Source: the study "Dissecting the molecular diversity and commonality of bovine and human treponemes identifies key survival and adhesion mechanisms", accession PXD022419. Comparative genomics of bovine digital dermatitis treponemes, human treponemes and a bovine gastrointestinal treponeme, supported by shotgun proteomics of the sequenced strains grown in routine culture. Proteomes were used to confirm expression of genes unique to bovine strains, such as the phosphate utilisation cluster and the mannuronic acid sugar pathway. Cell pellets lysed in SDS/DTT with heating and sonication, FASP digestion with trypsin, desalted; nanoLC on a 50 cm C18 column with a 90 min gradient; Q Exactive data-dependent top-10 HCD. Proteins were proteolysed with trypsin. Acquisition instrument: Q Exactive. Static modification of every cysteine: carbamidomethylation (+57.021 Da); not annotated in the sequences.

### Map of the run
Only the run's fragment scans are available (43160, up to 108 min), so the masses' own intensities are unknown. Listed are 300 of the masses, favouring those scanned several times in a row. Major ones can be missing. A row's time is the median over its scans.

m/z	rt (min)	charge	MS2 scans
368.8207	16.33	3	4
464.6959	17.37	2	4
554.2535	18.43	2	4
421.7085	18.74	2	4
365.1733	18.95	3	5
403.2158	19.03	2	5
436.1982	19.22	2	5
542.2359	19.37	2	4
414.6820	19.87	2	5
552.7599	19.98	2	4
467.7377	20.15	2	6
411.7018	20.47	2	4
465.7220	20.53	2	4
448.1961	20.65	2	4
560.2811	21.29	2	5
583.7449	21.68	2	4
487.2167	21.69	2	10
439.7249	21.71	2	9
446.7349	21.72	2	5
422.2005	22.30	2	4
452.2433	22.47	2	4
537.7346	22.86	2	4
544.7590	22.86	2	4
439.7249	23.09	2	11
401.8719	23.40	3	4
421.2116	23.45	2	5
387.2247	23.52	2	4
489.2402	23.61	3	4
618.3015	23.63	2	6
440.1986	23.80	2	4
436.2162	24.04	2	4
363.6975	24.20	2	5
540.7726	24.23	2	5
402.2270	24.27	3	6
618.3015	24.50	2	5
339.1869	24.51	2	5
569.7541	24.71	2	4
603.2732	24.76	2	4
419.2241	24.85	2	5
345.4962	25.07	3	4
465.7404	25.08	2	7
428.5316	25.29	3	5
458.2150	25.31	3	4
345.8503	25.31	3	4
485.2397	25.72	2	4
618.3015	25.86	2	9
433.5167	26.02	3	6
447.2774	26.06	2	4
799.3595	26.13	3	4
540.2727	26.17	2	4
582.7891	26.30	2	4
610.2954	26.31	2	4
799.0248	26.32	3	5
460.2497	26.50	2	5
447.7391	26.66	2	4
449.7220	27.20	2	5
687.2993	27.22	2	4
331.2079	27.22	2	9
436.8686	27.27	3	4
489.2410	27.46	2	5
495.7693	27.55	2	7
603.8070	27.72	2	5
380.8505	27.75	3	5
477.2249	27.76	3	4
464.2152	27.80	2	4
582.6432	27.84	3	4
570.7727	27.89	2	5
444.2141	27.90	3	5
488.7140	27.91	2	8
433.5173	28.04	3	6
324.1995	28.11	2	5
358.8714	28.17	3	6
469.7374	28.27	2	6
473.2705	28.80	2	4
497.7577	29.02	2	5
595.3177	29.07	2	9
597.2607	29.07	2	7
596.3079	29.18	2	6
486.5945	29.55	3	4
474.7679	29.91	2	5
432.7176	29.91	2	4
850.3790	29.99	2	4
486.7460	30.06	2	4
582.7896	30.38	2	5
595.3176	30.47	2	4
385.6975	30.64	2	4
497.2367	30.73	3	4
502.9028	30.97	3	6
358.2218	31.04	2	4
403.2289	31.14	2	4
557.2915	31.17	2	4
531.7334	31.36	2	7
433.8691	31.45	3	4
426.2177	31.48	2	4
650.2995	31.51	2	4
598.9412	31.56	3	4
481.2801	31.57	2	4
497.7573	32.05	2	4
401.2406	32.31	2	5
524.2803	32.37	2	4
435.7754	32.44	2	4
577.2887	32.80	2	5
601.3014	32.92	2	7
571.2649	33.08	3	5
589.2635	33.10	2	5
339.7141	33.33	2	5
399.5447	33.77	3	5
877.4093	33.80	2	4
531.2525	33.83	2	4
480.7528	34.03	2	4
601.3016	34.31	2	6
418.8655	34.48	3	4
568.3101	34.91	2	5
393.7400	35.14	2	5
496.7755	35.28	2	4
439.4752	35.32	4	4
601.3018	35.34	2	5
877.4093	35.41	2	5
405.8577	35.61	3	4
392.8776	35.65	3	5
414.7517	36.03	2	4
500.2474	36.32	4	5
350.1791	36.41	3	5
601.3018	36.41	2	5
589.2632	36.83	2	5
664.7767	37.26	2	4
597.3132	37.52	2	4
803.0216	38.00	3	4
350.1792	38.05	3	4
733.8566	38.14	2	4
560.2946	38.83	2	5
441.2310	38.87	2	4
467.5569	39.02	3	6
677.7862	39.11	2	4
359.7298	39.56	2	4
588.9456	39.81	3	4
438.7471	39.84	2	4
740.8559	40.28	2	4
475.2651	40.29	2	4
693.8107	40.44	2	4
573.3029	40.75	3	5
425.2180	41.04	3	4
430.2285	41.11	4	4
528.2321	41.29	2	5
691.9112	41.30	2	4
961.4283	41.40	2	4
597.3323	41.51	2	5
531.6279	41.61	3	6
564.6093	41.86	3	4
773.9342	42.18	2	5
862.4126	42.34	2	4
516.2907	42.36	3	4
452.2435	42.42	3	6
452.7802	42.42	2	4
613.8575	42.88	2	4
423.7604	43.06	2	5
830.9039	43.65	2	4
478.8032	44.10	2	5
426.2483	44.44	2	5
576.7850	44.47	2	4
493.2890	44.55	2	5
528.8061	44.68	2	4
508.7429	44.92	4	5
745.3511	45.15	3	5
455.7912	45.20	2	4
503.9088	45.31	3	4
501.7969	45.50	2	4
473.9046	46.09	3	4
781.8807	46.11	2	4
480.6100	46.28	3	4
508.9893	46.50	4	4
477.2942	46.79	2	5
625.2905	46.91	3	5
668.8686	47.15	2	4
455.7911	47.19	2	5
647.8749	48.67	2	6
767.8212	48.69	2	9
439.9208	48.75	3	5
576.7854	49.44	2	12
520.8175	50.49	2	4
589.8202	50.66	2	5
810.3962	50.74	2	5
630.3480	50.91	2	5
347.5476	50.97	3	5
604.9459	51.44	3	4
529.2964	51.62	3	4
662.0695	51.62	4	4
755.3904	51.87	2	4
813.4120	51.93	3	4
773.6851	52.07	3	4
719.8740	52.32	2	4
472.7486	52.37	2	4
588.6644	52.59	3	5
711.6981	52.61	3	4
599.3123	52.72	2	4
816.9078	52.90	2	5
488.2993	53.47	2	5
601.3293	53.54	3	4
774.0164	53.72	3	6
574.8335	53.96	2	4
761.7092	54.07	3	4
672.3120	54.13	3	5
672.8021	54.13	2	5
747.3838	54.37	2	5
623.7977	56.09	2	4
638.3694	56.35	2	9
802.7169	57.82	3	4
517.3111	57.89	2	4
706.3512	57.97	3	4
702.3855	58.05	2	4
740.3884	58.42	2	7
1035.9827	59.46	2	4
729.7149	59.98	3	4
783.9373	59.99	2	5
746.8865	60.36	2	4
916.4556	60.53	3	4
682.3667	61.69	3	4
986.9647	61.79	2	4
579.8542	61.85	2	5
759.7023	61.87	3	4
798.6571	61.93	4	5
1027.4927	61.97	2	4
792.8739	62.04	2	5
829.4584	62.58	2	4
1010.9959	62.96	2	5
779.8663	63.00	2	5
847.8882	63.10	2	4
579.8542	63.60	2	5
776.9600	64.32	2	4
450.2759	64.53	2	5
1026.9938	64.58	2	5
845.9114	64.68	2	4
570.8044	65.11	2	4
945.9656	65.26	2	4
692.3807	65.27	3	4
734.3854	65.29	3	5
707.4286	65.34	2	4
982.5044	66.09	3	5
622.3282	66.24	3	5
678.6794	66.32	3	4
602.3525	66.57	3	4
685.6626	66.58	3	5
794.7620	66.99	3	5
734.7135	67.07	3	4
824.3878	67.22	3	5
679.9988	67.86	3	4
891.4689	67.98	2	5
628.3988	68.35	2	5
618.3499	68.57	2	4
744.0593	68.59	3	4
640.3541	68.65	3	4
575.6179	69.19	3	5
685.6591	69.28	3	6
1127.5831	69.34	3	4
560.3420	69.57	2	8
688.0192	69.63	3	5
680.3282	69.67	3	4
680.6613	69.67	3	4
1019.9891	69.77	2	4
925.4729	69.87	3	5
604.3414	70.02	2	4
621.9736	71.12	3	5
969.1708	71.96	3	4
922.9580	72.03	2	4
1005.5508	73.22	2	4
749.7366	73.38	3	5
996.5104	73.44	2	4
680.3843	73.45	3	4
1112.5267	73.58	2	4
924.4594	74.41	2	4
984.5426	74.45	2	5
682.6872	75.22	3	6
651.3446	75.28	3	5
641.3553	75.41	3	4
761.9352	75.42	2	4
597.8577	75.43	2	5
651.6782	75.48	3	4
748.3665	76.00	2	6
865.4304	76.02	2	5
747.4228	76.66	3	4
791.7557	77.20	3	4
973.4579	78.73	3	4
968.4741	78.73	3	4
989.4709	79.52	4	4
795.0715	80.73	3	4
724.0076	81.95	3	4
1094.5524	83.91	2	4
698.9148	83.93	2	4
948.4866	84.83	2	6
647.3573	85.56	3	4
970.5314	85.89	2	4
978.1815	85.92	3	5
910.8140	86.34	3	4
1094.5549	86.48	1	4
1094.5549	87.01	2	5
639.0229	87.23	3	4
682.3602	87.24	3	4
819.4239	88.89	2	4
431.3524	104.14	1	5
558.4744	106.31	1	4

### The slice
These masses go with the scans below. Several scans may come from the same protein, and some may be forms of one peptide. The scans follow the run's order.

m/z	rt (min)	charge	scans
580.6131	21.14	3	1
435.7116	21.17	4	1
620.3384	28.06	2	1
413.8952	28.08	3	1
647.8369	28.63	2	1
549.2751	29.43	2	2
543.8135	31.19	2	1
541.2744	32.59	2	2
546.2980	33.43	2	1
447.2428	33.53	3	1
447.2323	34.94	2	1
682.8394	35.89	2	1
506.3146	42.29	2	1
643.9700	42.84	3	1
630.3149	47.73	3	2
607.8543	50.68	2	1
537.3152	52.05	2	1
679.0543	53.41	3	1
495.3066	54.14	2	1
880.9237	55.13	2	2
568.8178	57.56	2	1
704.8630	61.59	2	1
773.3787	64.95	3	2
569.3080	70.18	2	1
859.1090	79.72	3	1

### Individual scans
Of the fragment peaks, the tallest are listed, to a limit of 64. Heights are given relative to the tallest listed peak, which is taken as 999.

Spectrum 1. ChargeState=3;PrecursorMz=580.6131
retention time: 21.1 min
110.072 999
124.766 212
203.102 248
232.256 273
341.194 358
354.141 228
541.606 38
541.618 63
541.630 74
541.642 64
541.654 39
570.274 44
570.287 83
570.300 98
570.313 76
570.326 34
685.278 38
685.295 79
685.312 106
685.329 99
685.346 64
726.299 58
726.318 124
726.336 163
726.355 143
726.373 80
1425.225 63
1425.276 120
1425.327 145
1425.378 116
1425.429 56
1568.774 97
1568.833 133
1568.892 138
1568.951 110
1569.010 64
Likeliest peptide: TDHTTVAVTEDGTAHGK
Est. probability: 90%
Identified fragments: 341.194 [y3]; 570.300 [y6]; 685.329 [y7]; 354.141 [b3]; 726.336 [b7]; 110.072 [H immonium]

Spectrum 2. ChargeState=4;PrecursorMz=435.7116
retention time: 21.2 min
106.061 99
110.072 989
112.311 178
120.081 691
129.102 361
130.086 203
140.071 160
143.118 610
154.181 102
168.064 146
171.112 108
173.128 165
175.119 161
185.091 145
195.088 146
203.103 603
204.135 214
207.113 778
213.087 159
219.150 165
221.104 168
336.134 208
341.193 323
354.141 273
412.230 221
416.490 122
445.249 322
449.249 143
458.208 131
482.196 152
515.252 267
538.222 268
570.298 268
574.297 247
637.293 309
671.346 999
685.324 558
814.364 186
Same neutral mass as scan 1, in a different charge state and at about the same time. Recurring here: that scan's b3, y3, y6 and y7.
Likeliest peptide: TDHTTVAVTEDGTAHGK
Est. probability: 99%
Identified fragments: 204.135 [y2]; 341.193 [y3]; 412.230 [y4]; 570.298 [y6]; 685.324 [y7]; 814.364 [y8]; 458.208 [y9^2]; 354.141 [b3]; 129.102 [y1-H2O]; 130.086 [y1-NH3]; 336.134 [b3-H2O]; 538.222 [b5-H2O]; 637.293 [b6-H2O]; 110.072 [H immonium]

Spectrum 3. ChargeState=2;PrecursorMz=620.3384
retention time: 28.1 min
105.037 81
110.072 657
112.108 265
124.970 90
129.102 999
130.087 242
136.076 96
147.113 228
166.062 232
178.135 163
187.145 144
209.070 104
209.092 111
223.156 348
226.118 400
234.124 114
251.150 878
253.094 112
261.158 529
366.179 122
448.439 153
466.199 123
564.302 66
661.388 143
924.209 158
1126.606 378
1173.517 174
Likeliest peptide: LHDNVSVTLNK
Est. probability: 99%
Identified fragments: 147.113 [y1]; 261.158 [y2]; 661.388 [y6]; 1126.606 [y10]; 251.150 [b2]; 366.179 [b3]; 129.102 [y1-H2O]; 130.087 [y1-NH3]; 223.156 [a2]; 253.094 [internal-HD]; 110.072 [H immonium]

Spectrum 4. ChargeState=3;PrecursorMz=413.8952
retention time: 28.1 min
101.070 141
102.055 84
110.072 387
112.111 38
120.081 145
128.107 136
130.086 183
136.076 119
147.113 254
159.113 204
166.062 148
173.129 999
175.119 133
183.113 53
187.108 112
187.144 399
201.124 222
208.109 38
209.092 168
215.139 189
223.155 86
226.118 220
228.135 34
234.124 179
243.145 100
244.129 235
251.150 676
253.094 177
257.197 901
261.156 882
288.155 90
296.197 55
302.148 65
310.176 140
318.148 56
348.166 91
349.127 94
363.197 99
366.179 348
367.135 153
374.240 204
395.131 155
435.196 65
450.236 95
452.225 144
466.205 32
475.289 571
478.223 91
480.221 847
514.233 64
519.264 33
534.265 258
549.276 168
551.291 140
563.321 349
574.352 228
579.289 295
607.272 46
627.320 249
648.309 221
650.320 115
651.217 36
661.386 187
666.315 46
Same neutral mass as scan 3, at another charge and at about the same time. Shared peaks include that scan's b2, b3, y1, y2 and y6.
Likeliest peptide: LHDNVSVTLNK
Est. probability: 99%
Identified fragments: 147.113 [y1]; 261.156 [y2]; 374.240 [y3]; 475.289 [y4]; 574.352 [y5]; 661.386 [y6]; 251.150 [b2]; 366.179 [b3]; 480.221 [b4]; 579.289 [b5]; 666.315 [b6]; 130.086 [y1-NH3]; 243.145 [y2-H2O]; 244.129 [y2-NH3]; 348.166 [b3-H2O]; 648.309 [b6-H2O]; 223.155 [a2]; 452.225 [a4]; 551.291 [a5]; 159.113 [internal-VS-CO]; 173.129 [internal-VT-CO]; 183.113 [internal-VT-H2O]; 187.108 [internal-VS]; 187.144 [internal-TL-CO]; 201.124 [internal-VT]; 215.139 [internal-TL]; 228.135 [internal-LN]; 253.094 [internal-HD]; 288.155 [internal-SVT]; 367.135 [internal-HDN]; 466.205 [internal-HDNV]; 110.072 [H immonium]

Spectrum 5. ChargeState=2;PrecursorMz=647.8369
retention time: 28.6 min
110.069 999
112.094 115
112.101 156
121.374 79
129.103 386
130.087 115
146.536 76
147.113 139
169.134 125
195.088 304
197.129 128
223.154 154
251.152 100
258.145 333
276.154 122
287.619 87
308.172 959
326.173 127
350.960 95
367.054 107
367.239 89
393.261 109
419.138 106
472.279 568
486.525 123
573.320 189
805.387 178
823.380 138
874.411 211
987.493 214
Likeliest peptide: IGHIADDTPVEK
Est. probability: 99%
Identified fragments: 147.113 [y1]; 276.154 [y2]; 472.279 [y4]; 573.320 [y5]; 874.411 [y8]; 987.493 [y9]; 308.172 [b3]; 823.380 [b8]; 129.103 [y1-H2O]; 130.087 [y1-NH3]; 258.145 [y2-H2O]; 805.387 [b8-H2O]; 169.134 [internal-PV-CO]; 195.088 [internal-GH]; 197.129 [internal-PV]; 110.069 [H immonium]

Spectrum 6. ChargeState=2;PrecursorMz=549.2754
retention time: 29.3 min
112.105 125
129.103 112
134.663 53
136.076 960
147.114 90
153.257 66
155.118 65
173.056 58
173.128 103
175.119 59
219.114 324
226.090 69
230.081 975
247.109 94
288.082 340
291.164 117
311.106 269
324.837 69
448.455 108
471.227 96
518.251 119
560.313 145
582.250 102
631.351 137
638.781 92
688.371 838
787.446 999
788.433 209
Likeliest peptide: YM[Oxidation]VGAGINTR
Est. probability: 99%
Identified fragments: 175.119 [y1]; 560.313 [y5]; 631.351 [y6]; 688.371 [y7]; 787.446 [y8]; 311.106 [b2]; 247.109 [b2-CH4SO]; 136.076 [Y immonium]

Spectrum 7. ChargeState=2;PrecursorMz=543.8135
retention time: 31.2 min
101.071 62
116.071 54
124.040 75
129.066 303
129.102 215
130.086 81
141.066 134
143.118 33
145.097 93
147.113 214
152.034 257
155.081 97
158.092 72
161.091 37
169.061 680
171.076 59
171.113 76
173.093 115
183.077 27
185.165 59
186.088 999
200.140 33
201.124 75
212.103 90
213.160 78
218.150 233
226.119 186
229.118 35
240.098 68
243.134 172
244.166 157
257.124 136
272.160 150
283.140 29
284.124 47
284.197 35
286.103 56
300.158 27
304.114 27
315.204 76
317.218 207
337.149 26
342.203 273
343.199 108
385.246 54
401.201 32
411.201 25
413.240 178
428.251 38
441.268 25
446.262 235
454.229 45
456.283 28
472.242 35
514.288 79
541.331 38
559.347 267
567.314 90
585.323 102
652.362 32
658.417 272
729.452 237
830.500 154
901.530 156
Likeliest peptide: GQATAVIEVAK
Est. probability: 99%
Identified fragments: 147.113 [y1]; 218.150 [y2]; 317.218 [y3]; 446.262 [y4]; 559.347 [y5]; 658.417 [y6]; 729.452 [y7]; 830.500 [y8]; 901.530 [y9]; 186.088 [b2]; 257.124 [b3]; 129.102 [y1-H2O]; 130.086 [y1-NH3]; 200.140 [y2-H2O]; 201.124 [y2-NH3]; 428.251 [y4-H2O]; 541.331 [y5-H2O]; 169.061 [b2-NH3]; 240.098 [b3-NH3]; 411.201 [b5-H2O]; 158.092 [a2]; 143.118 [internal-AV-CO]; 145.097 [internal-AT-CO]; 155.081 [internal-AT-H2O]; 171.113 [internal-AV]; 173.093 [internal-AT]; 185.165 [internal-VI-CO]; 213.160 [internal-VI]; 229.118 [internal-EV]; 243.134 [internal-IE]; 272.160 [internal-TAV]; 284.197 [internal-AVI]; 300.158 [internal-EVA]; 342.203 [internal-VIE]; 343.199 [internal-ATAV]; 385.246 [internal-TAVI]; 413.240 [internal-AVIE]; 101.071 [Q immonium]

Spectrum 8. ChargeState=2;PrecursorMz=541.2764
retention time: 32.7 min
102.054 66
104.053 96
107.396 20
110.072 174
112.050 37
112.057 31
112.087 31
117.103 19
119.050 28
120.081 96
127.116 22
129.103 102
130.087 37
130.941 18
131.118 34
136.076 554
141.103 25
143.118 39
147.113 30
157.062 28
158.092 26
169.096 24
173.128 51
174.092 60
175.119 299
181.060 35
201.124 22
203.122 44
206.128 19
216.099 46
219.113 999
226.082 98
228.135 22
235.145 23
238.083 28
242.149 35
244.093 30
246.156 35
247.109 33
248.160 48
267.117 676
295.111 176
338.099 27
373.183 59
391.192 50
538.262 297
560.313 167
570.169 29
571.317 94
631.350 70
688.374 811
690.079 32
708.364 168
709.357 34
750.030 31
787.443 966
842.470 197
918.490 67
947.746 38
Compared with scan 6, this peptide measures about 16.00 Da lighter. Shared peaks include that scan's y1, y5, y6, y7 and y8. Moved by the same mass: scan 6's b2 to 295.111.
Likeliest peptide: YMVGAGINTR
Est. probability: 99%
Identified fragments: 175.119 [y1]; 560.313 [y5]; 631.350 [y6]; 688.374 [y7]; 787.443 [y8]; 918.490 [y9]; 295.111 [b2]; 158.092 [y1-NH3]; 373.183 [y3-NH3]; 267.117 [a2]; 216.099 [internal-NT]; 228.135 [internal-IN]; 242.149 [internal-AGI]; 104.053 [M immonium]; 112.087 [R-NH3 immonium]; 136.076 [Y immonium]

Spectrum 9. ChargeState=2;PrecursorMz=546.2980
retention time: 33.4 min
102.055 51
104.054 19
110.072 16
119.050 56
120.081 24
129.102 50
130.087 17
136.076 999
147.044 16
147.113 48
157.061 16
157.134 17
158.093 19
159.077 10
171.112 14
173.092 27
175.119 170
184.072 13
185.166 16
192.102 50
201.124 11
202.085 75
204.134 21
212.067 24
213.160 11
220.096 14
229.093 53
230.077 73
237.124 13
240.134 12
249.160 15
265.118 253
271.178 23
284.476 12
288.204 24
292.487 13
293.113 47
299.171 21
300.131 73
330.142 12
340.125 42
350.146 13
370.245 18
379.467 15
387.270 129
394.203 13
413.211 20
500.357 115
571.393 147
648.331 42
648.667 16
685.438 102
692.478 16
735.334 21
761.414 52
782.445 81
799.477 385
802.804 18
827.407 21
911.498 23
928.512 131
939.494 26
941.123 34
Likeliest peptide: YENNAIVLR
Est. probability: 99%
Identified fragments: 175.119 [y1]; 288.204 [y2]; 387.270 [y3]; 500.357 [y4]; 571.393 [y5]; 685.438 [y6]; 799.477 [y7]; 928.512 [y8]; 293.113 [b2]; 158.093 [y1-NH3]; 271.178 [y2-NH3]; 370.245 [y3-NH3]; 782.445 [y7-NH3]; 911.498 [y8-NH3]; 265.118 [a2]; 185.166 [internal-IV-CO]; 213.160 [internal-IV]; 229.093 [internal-NN]; 299.171 [internal-NAI]; 300.131 [internal-NNA]; 102.055 [E immonium]; 136.076 [Y immonium]

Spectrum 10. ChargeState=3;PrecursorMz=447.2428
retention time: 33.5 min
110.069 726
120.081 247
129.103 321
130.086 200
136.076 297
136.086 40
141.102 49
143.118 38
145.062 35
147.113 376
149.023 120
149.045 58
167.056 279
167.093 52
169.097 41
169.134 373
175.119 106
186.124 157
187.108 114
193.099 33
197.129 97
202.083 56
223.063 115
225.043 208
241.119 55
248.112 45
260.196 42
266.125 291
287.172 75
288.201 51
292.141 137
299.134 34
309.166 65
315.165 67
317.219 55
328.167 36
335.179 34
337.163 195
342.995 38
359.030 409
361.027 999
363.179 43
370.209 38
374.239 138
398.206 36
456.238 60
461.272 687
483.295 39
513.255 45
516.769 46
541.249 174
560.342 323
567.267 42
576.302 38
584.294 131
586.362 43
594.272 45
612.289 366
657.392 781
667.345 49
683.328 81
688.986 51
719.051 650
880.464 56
Likeliest peptide: AGHAFGAAPVSGGIK
Est. probability: 99%
Identified fragments: 147.113 [y1]; 260.196 [y2]; 317.219 [y3]; 374.239 [y4]; 461.272 [y5]; 560.342 [y6]; 657.392 [y7]; 266.125 [b3]; 337.163 [b4]; 541.249 [b6]; 612.289 [b7]; 683.328 [b8]; 129.103 [y1-H2O]; 130.086 [y1-NH3]; 248.112 [b3-H2O]; 594.272 [b7-H2O]; 309.166 [a4]; 513.255 [a6]; 584.294 [a7]; 141.102 [internal-AP-CO]; 145.062 [internal-SG]; 169.097 [internal-AP]; 169.134 [internal-PV-CO]; 187.108 [internal-VS]; 197.129 [internal-PV]; 202.083 [internal-SGG]; 315.165 [internal-SGGI]; 398.206 [internal-PVSGG]; 120.081 [F immonium]

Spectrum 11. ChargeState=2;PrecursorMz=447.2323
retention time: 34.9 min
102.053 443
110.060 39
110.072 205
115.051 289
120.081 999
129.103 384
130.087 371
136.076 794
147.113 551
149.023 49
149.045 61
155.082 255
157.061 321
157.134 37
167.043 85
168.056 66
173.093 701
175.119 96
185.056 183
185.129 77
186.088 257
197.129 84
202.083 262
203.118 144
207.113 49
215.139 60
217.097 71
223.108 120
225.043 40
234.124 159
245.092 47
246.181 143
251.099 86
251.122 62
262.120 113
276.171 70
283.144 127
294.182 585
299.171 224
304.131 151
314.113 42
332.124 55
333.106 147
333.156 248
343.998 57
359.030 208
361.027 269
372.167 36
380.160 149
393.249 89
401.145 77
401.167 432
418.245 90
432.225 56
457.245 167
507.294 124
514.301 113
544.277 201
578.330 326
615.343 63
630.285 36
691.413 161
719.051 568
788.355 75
Likeliest peptide: FMTPIER
Est. probability: 75%
Identified fragments: 175.119 [y1]; 514.301 [y4]; 615.343 [y5]; 380.160 [b3]; 299.171 [y5-H2O^2]; 251.122 [a2]; 120.081 [F immonium]
Probable co-eluting peptide: AEIANFVK [z=2] - 147.113 [y1]; 246.181 [y2]; 393.249 [y3]; 507.294 [y4]; 578.330 [y5]; 691.413 [y6]

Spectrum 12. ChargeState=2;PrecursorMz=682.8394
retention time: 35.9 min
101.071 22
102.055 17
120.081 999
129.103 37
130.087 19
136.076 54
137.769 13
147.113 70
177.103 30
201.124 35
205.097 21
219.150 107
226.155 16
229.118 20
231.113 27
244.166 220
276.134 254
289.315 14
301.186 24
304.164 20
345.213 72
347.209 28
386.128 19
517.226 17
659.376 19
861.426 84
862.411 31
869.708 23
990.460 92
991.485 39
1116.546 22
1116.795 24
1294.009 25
Likeliest peptide: AGFVESDSNLTPK
Est. probability: 99%
Identified fragments: 147.113 [y1]; 244.166 [y2]; 345.213 [y3]; 659.376 [y6]; 861.426 [y8]; 990.460 [y9]; 276.134 [b3]; 129.103 [y1-H2O]; 130.087 [y1-NH3]; 226.155 [y2-H2O]; 101.071 [a2]; 177.103 [internal-GF-CO]; 201.124 [internal-VE-CO]; 205.097 [internal-GF]; 229.118 [internal-VE]; 304.164 [internal-GFV]; 102.055 [E immonium]; 120.081 [F immonium]

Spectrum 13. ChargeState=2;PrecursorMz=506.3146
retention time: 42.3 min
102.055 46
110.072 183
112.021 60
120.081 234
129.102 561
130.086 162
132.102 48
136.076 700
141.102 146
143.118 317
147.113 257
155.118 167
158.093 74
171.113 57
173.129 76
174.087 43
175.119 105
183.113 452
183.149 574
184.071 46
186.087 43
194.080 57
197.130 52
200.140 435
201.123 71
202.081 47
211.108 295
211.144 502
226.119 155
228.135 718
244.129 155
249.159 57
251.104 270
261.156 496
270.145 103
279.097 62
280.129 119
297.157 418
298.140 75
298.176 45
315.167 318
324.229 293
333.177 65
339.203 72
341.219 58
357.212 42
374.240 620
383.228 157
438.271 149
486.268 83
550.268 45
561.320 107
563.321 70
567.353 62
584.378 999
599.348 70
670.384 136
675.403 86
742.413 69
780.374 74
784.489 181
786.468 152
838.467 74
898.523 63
Likeliest peptide: LNSLPILNK
Est. probability: 99%
Identified fragments: 147.113 [y1]; 261.156 [y2]; 374.240 [y3]; 584.378 [y5]; 784.489 [y7]; 228.135 [b2]; 315.167 [b3]; 129.102 [y1-H2O]; 130.086 [y1-NH3]; 244.129 [y2-NH3]; 357.212 [y3-NH3]; 567.353 [y5-NH3]; 211.108 [b2-NH3]; 297.157 [b3-H2O]; 298.140 [b3-NH3]; 200.140 [a2]; 173.129 [internal-SL-CO]; 174.087 [internal-NS-CO]; 183.113 [internal-SL-H2O]; 183.149 [internal-LP-CO]; 184.071 [internal-NS-H2O]; 201.123 [internal-SL]; 202.081 [internal-NS]; 211.144 [internal-LP]; 298.176 [internal-SLP]; 324.229 [internal-LPI]; 341.219 [internal-ILN]; 438.271 [internal-PILN]

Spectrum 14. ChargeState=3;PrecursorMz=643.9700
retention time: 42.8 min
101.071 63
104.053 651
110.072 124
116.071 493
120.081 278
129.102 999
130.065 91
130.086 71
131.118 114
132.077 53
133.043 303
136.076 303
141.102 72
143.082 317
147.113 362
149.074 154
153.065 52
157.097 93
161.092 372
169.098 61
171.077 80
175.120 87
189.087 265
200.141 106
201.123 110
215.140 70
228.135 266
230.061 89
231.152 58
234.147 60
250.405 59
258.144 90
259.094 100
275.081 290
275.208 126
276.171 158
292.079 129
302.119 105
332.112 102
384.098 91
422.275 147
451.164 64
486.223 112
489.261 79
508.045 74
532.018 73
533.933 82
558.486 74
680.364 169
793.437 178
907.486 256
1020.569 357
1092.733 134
Likeliest peptide: STMCNCGVLNIEEFKK
Est. probability: 99%
Identified fragments: 147.113 [y1]; 275.208 [y2]; 422.275 [y3]; 680.364 [y5]; 793.437 [y6]; 907.486 [y7]; 1020.569 [y8]; 189.087 [b2]; 129.102 [y1-H2O]; 130.086 [y1-NH3]; 171.077 [b2-H2O]; 302.119 [b3-H2O]; 161.092 [a2]; 104.053 [M immonium]; 120.081 [F immonium]; 133.043 [C(cam) immonium]

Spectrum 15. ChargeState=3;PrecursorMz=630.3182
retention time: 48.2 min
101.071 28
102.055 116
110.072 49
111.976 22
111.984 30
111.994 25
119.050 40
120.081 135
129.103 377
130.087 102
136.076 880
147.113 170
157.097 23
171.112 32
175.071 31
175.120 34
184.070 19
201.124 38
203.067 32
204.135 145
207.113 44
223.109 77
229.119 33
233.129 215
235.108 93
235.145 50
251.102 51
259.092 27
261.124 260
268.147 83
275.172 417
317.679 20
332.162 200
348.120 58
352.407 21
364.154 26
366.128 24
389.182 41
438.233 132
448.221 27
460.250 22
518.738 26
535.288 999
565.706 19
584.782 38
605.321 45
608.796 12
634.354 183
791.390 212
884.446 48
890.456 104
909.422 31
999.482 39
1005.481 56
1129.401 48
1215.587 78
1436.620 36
Likeliest peptide: KLSFEEGVDSYVPYAGK
Est. probability: 99%
Identified fragments: 147.113 [y1]; 204.135 [y2]; 275.172 [y3]; 438.233 [y4]; 535.288 [y5]; 268.147 [y5^2]; 634.354 [y6]; 317.679 [y6^2]; 884.446 [y8]; 999.482 [y9]; 605.321 [b5]; 791.390 [b7]; 890.456 [b8]; 1005.481 [b9]; 129.103 [y1-H2O]; 130.087 [y1-NH3]; 157.097 [internal-GV]; 175.071 [internal-DS-CO]; 201.124 [internal-LS]; 203.067 [internal-DS]; 207.113 [internal-SF-CO]; 223.109 [internal-SY-CO]; 233.129 [internal-PY-CO]; 235.108 [internal-SF]; 251.102 [internal-SY]; 259.092 [internal-EE]; 261.124 [internal-PY]; 332.162 [internal-PYA]; 348.120 [internal-DSY-H2O]; 366.128 [internal-DSY]; 389.182 [internal-PYAG]; 102.055 [E immonium]; 120.081 [F immonium]; 136.076 [Y immonium]

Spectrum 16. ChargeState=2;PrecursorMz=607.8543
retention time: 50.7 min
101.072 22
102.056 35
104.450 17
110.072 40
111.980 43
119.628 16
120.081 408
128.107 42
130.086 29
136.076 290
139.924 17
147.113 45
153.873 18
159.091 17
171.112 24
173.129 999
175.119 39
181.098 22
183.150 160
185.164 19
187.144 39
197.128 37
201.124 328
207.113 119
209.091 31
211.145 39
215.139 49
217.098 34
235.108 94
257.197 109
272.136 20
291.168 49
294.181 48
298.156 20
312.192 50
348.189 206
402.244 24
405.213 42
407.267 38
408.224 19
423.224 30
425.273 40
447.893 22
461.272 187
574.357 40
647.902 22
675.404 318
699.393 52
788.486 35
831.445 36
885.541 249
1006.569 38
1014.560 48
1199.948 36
Likeliest peptide: SIEPITLLGGSK
Est. probability: 99%
Identified fragments: 147.113 [y1]; 291.168 [y3]; 348.189 [y4]; 461.272 [y5]; 574.357 [y6]; 675.404 [y7]; 788.486 [y8]; 885.541 [y9]; 201.124 [b2]; 130.086 [y1-NH3]; 173.129 [a2]; 171.112 [internal-LG]; 183.150 [internal-PI-CO]; 187.144 [internal-IT-CO]; 197.128 [internal-IT-H2O]; 211.145 [internal-PI]; 215.139 [internal-IT]; 294.181 [internal-PIT-H2O]; 312.192 [internal-PIT]; 425.273 [internal-PITL]; 102.056 [E immonium]

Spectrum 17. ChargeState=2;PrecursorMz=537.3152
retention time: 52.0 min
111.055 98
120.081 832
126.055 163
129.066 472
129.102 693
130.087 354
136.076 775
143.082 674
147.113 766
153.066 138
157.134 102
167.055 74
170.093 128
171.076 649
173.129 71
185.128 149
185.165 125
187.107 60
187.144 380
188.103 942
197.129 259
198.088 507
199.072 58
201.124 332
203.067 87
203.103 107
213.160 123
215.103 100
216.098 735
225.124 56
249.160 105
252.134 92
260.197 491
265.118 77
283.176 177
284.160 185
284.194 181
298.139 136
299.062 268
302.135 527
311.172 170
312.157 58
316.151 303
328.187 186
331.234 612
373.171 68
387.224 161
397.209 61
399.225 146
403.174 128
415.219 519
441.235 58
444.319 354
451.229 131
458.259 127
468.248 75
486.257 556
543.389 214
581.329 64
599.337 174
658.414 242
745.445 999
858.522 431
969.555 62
Likeliest peptide: NTLSDVLALK
Est. probability: 99%
Identified fragments: 147.113 [y1]; 260.197 [y2]; 331.234 [y3]; 444.319 [y4]; 543.389 [y5]; 658.414 [y6]; 745.445 [y7]; 216.098 [b2]; 129.102 [y1-H2O]; 130.087 [y1-NH3]; 198.088 [b2-H2O]; 199.072 [b2-NH3]; 311.172 [b3-H2O]; 312.157 [b3-NH3]; 188.103 [a2]; 298.139 [internal-LSD-H2O]; 302.135 [internal-SDV]; 316.151 [internal-LSD]; 328.187 [internal-DVL]; 399.225 [internal-DVLA]; 415.219 [internal-LSDV]

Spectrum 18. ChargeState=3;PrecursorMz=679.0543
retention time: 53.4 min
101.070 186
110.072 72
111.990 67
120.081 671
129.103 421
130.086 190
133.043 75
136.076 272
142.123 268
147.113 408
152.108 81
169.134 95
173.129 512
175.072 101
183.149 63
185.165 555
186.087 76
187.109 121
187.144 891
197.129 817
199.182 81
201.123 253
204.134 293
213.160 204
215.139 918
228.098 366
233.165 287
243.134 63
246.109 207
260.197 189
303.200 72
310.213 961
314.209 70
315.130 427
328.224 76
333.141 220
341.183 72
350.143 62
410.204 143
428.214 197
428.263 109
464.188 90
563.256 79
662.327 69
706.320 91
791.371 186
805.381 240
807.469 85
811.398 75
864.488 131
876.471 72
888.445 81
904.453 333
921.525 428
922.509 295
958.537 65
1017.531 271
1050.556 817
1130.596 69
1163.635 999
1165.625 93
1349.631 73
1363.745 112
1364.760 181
Likeliest peptide: LTLVSSASIIEGGPHDVVLK
Est. probability: 99%
Identified fragments: 147.113 [y1]; 260.197 [y2]; 807.469 [y7]; 864.488 [y8]; 921.525 [y9]; 1050.556 [y10]; 1163.635 [y11]; 1363.745 [y13]; 215.139 [b2]; 328.224 [b3]; 129.103 [y1-H2O]; 130.086 [y1-NH3]; 197.129 [b2-H2O]; 310.213 [b3-H2O]; 187.144 [a2]; 173.129 [internal-SI-CO]; 175.072 [internal-SS]; 185.165 [internal-LV-CO]; 187.109 [internal-VS]; 201.123 [internal-SI]; 213.160 [internal-LV]; 228.098 [internal-SSA-H2O]; 243.134 [internal-IE]; 246.109 [internal-SSA]; 314.209 [internal-TLV]; 333.141 [internal-SSAS]; 350.143 [internal-PHD]; 110.072 [H immonium]

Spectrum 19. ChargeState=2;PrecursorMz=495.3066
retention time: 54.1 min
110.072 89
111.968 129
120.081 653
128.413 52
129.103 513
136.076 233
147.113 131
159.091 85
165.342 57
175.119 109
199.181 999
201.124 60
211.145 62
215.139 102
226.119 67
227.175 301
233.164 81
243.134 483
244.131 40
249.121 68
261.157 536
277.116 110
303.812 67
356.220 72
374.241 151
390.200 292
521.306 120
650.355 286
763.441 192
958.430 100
Likeliest peptide: ILIEFLNK
Est. probability: 99%
Identified fragments: 147.113 [y1]; 261.157 [y2]; 374.241 [y3]; 521.306 [y4]; 650.355 [y5]; 763.441 [y6]; 227.175 [b2]; 129.103 [y1-H2O]; 244.131 [y2-NH3]; 199.181 [a2]; 215.139 [internal-IE-CO]; 243.134 [internal-IE]; 356.220 [internal-LIE]; 120.081 [F immonium]

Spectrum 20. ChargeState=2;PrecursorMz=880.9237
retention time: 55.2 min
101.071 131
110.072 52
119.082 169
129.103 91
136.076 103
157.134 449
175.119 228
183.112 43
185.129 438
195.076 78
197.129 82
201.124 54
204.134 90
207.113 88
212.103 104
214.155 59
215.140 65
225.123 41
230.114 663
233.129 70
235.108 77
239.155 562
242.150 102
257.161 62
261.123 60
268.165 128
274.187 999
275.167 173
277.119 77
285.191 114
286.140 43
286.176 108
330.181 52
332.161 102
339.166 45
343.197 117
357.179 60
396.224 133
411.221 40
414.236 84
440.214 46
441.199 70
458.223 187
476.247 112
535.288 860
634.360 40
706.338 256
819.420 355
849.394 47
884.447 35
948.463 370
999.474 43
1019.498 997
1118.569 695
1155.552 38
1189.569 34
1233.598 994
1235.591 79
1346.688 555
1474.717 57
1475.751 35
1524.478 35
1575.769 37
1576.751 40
Relative to scan 15, this peptide measures about 128.10 Da lighter. The peaks in common include scan 15's y2, y3, y5, y6, y8 and y9.
Likeliest peptide: LSFEEGVDSYVPYAGK
Est. probability: 90%
Identified fragments: 204.134 [y2]; 275.167 [y3]; 535.288 [y5]; 634.360 [y6]; 884.447 [y8]; 999.474 [y9]; 1155.552 [y11]; 201.124 [b2]; 129.103 [y1-H2O]; 257.161 [y3-H2O]; 183.112 [b2-H2O]; 330.181 [b3-H2O]; 136.076 [Y immonium]
Probable co-eluting peptide: ALTQLDVAELTESDVR [z=2] - 175.119 [y1]; 185.129 [b2]; 274.187 [y2]; 286.176 [b3]; 414.236 [b4]; 476.247 [y4]; 706.338 [y6]; 819.420 [y7]; 948.463 [y8]; 1019.498 [y9]; 1118.569 [y10]; 1233.598 [y11]

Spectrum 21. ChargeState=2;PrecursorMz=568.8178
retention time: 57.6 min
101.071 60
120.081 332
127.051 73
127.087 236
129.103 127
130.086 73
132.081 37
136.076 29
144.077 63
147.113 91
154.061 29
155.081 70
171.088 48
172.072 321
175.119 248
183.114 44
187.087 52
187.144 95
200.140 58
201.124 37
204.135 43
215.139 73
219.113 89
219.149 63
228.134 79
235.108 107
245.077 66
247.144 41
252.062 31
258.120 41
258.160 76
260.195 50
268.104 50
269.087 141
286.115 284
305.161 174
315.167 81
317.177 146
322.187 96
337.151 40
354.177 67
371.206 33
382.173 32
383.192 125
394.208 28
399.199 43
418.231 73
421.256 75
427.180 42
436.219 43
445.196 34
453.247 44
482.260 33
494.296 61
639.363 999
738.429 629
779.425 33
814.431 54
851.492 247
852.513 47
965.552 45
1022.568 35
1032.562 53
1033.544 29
Likeliest peptide: NGNLVAFVFR
Est. probability: 99%
Identified fragments: 175.119 [y1]; 322.187 [y2]; 421.256 [y3]; 639.363 [y5]; 738.429 [y6]; 965.552 [y8]; 172.072 [b2]; 286.115 [b3]; 399.199 [b4]; 305.161 [y2-NH3]; 154.061 [b2-H2O]; 268.104 [b3-H2O]; 269.087 [b3-NH3]; 382.173 [b4-NH3]; 144.077 [a2]; 258.120 [a3]; 371.206 [a4]; 200.140 [internal-NL-CO]; 219.113 [internal-AF]; 219.149 [internal-FV-CO]; 228.134 [internal-NL]; 247.144 [internal-FV]; 120.081 [F immonium]

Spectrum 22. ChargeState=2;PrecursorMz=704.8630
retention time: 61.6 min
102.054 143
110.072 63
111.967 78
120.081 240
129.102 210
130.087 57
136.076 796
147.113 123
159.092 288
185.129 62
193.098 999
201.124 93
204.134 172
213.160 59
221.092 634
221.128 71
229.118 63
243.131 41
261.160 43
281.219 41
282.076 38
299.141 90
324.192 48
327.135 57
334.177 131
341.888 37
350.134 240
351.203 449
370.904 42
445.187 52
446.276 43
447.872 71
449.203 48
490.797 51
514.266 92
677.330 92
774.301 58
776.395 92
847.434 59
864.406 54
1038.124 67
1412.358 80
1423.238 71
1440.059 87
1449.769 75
Likeliest peptide: GYEVLAVYYFGK
Est. probability: 99%
Identified fragments: 147.113 [y1]; 204.134 [y2]; 351.203 [y3]; 514.266 [y4]; 677.330 [y5]; 776.395 [y6]; 847.434 [y7]; 221.092 [b2]; 350.134 [b3]; 449.203 [b4]; 129.102 [y1-H2O]; 130.087 [y1-NH3]; 334.177 [y3-NH3]; 193.098 [a2]; 185.129 [internal-LA]; 201.124 [internal-EV-CO]; 213.160 [internal-VL]; 229.118 [internal-EV]; 299.141 [internal-YY-CO]; 327.135 [internal-YY]; 102.054 [E immonium]; 120.081 [F immonium]; 136.076 [Y immonium]

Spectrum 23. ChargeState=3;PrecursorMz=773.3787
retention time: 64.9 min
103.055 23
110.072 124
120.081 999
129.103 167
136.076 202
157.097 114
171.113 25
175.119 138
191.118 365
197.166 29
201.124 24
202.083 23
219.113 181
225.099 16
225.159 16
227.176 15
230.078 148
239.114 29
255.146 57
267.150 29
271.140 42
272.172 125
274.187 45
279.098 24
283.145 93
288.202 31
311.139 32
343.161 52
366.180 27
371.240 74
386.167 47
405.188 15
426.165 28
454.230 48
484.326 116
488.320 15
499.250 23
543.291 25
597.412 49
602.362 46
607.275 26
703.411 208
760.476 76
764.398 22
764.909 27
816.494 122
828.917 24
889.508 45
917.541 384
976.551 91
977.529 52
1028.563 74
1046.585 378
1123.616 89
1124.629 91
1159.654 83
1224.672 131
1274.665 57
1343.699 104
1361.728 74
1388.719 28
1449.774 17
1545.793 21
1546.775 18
Likeliest peptide: AFFYDEPSHTFSEYLLVPR
Est. probability: 99%
Identified fragments: 175.119 [y1]; 272.172 [y2]; 371.240 [y3]; 484.326 [y4]; 597.412 [y5]; 760.476 [y6]; 889.508 [y7]; 976.551 [y8]; 1123.616 [y9]; 1224.672 [y10]; 1361.728 [y11]; 1545.793 [y13]; 219.113 [b2]; 366.180 [b3]; 255.146 [y2-NH3]; 1343.699 [y11-H2O]; 764.398 [y13-H2O^2]; 828.917 [y14-H2O^2]; 191.118 [a2]; 225.099 [internal-SH]; 227.176 [internal-LL]; 239.114 [internal-HT]; 279.098 [internal-YD]; 283.145 [internal-FY-CO]; 311.139 [internal-FY]; 426.165 [internal-FYD]; 110.072 [H immonium]; 120.081 [F immonium]; 136.076 [Y immonium]; 1124.629 [y9 M+1]
Probable co-eluting peptide: GVNDLETLTNSLLR [z=2] - 157.097 [b2]; 271.140 [b3]; 288.202 [y2]; 386.167 [b4]; 488.320 [y4]; 499.250 [b5]; 602.362 [y5]; 703.411 [y6]; 816.494 [y7]; 917.541 [y8]; 1046.585 [y9]

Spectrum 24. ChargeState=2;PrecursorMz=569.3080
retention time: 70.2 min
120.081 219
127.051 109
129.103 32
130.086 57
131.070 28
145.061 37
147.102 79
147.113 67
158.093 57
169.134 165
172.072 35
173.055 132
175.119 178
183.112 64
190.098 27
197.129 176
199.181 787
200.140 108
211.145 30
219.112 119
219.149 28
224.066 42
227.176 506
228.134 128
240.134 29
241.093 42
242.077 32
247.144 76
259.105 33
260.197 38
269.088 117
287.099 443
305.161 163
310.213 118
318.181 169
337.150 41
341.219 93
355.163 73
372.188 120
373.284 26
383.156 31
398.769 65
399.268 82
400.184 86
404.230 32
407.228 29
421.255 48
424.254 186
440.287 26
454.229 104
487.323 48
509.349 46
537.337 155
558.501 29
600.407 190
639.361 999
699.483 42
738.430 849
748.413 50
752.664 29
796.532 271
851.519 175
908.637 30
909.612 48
Compared with scan 21, the neutral mass is about 0.98 Da heavier. Recurring here: that scan's y1, y3, y5 and y6. Shifted by that mass: scan 21's b2 to 173.055, b3 to 287.099, b4 to 400.184.
Likeliest peptide: N[Deamidated]GNLVAFVFR
Est. probability: 95%
Identified fragments: 175.119 [y1]; 421.255 [y3]; 639.361 [y5]; 738.430 [y6]; 851.519 [y7]; 173.055 [b2]; 287.099 [b3]; 400.184 [b4]; 158.093 [y1-NH3]; 305.161 [y2-NH3]; 404.230 [y3-NH3]; 269.088 [b3-H2O]; 383.156 [b4-NH3]; 145.061 [a2]; 259.105 [a3]; 372.188 [a4]; 172.072 [internal-GN]; 200.140 [internal-NL-CO]; 219.112 [internal-AF]; 219.149 [internal-FV-CO]; 228.134 [internal-NL]; 247.144 [internal-FV]; 318.181 [internal-VAF]; 120.081 [F immonium]

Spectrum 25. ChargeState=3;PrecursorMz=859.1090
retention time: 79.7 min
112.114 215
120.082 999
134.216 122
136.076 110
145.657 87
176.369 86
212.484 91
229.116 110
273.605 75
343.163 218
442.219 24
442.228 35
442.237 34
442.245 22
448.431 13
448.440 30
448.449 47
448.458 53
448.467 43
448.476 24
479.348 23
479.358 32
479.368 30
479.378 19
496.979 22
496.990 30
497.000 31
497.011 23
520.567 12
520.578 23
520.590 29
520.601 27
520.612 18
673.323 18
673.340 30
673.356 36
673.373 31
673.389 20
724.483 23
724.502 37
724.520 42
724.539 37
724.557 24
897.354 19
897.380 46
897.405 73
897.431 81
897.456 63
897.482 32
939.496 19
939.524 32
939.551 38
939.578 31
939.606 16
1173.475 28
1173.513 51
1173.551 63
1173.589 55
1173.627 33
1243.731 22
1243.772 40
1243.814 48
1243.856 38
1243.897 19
Likeliest peptide: no confident match

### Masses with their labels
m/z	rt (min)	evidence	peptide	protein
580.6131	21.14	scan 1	TDHTTVAVTEDGTAHGK	guaB
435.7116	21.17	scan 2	TDHTTVAVTEDGTAHGK	guaB
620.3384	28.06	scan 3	LHDNVSVTLNK	guaB
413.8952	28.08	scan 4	LHDNVSVTLNK	guaB
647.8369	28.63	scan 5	IGHIADDTPVEK	guaB
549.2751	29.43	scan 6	YM[Oxidation]VGAGINTR	guaB
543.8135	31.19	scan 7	GQATAVIEVAK	guaB
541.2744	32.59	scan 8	YMVGAGINTR	guaB
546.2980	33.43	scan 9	YENNAIVLR	murE
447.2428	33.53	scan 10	AGHAFGAAPVSGGIK	murE
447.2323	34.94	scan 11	FMTPIER (uncertain)	guaB, if the peptide is right
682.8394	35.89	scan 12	AGFVESDSNLTPK	guaB
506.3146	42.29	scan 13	LNSLPILNK	guaB
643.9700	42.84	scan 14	STMCNCGVLNIEEFKK	guaB
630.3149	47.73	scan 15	KLSFEEGVDSYVPYAGK	guaB
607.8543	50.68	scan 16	SIEPITLLGGSK	murE
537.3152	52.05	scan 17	NTLSDVLALK	guaB
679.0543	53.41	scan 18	LTLVSSASIIEGGPHDVVLK	guaB
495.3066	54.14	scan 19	ILIEFLNK	murE
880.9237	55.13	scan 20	LSFEEGVDSYVPYAGK	guaB
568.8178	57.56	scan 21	NGNLVAFVFR	guaB
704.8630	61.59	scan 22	GYEVLAVYYFGK	murE
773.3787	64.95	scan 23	AFFYDEPSHTFSEYLLVPR	guaB
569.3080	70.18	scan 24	N[Deamidated]GNLVAFVFR	guaB
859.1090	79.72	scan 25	unassigned	-

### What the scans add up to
- Scans 1, 2, 3, 4, 5, 6, 7, 8, 12, 13, 14, 15, 17, 18, 20, 21, 23 and 24: 14 peptides of Inosine 5-monophosphate dehydrogenase (guaB, S6A7W8, Treponema pedis). These scans cover residues 2-20, 101-123, 126-142, 154-165, 194-212, 232-241, 330-340, 426-453, 456-471 and 475-494 of its 504 residues. Scan 11 may belong here too.
- Scans 9, 10, 16, 19 and 22: 5 peptides of Acyl-CoA thioesterase (murE, S5ZL39, Treponema pedis). These scans cover residues 91-102, 130-141, 203-211, 276-290 and 308-315 of its 318 residues.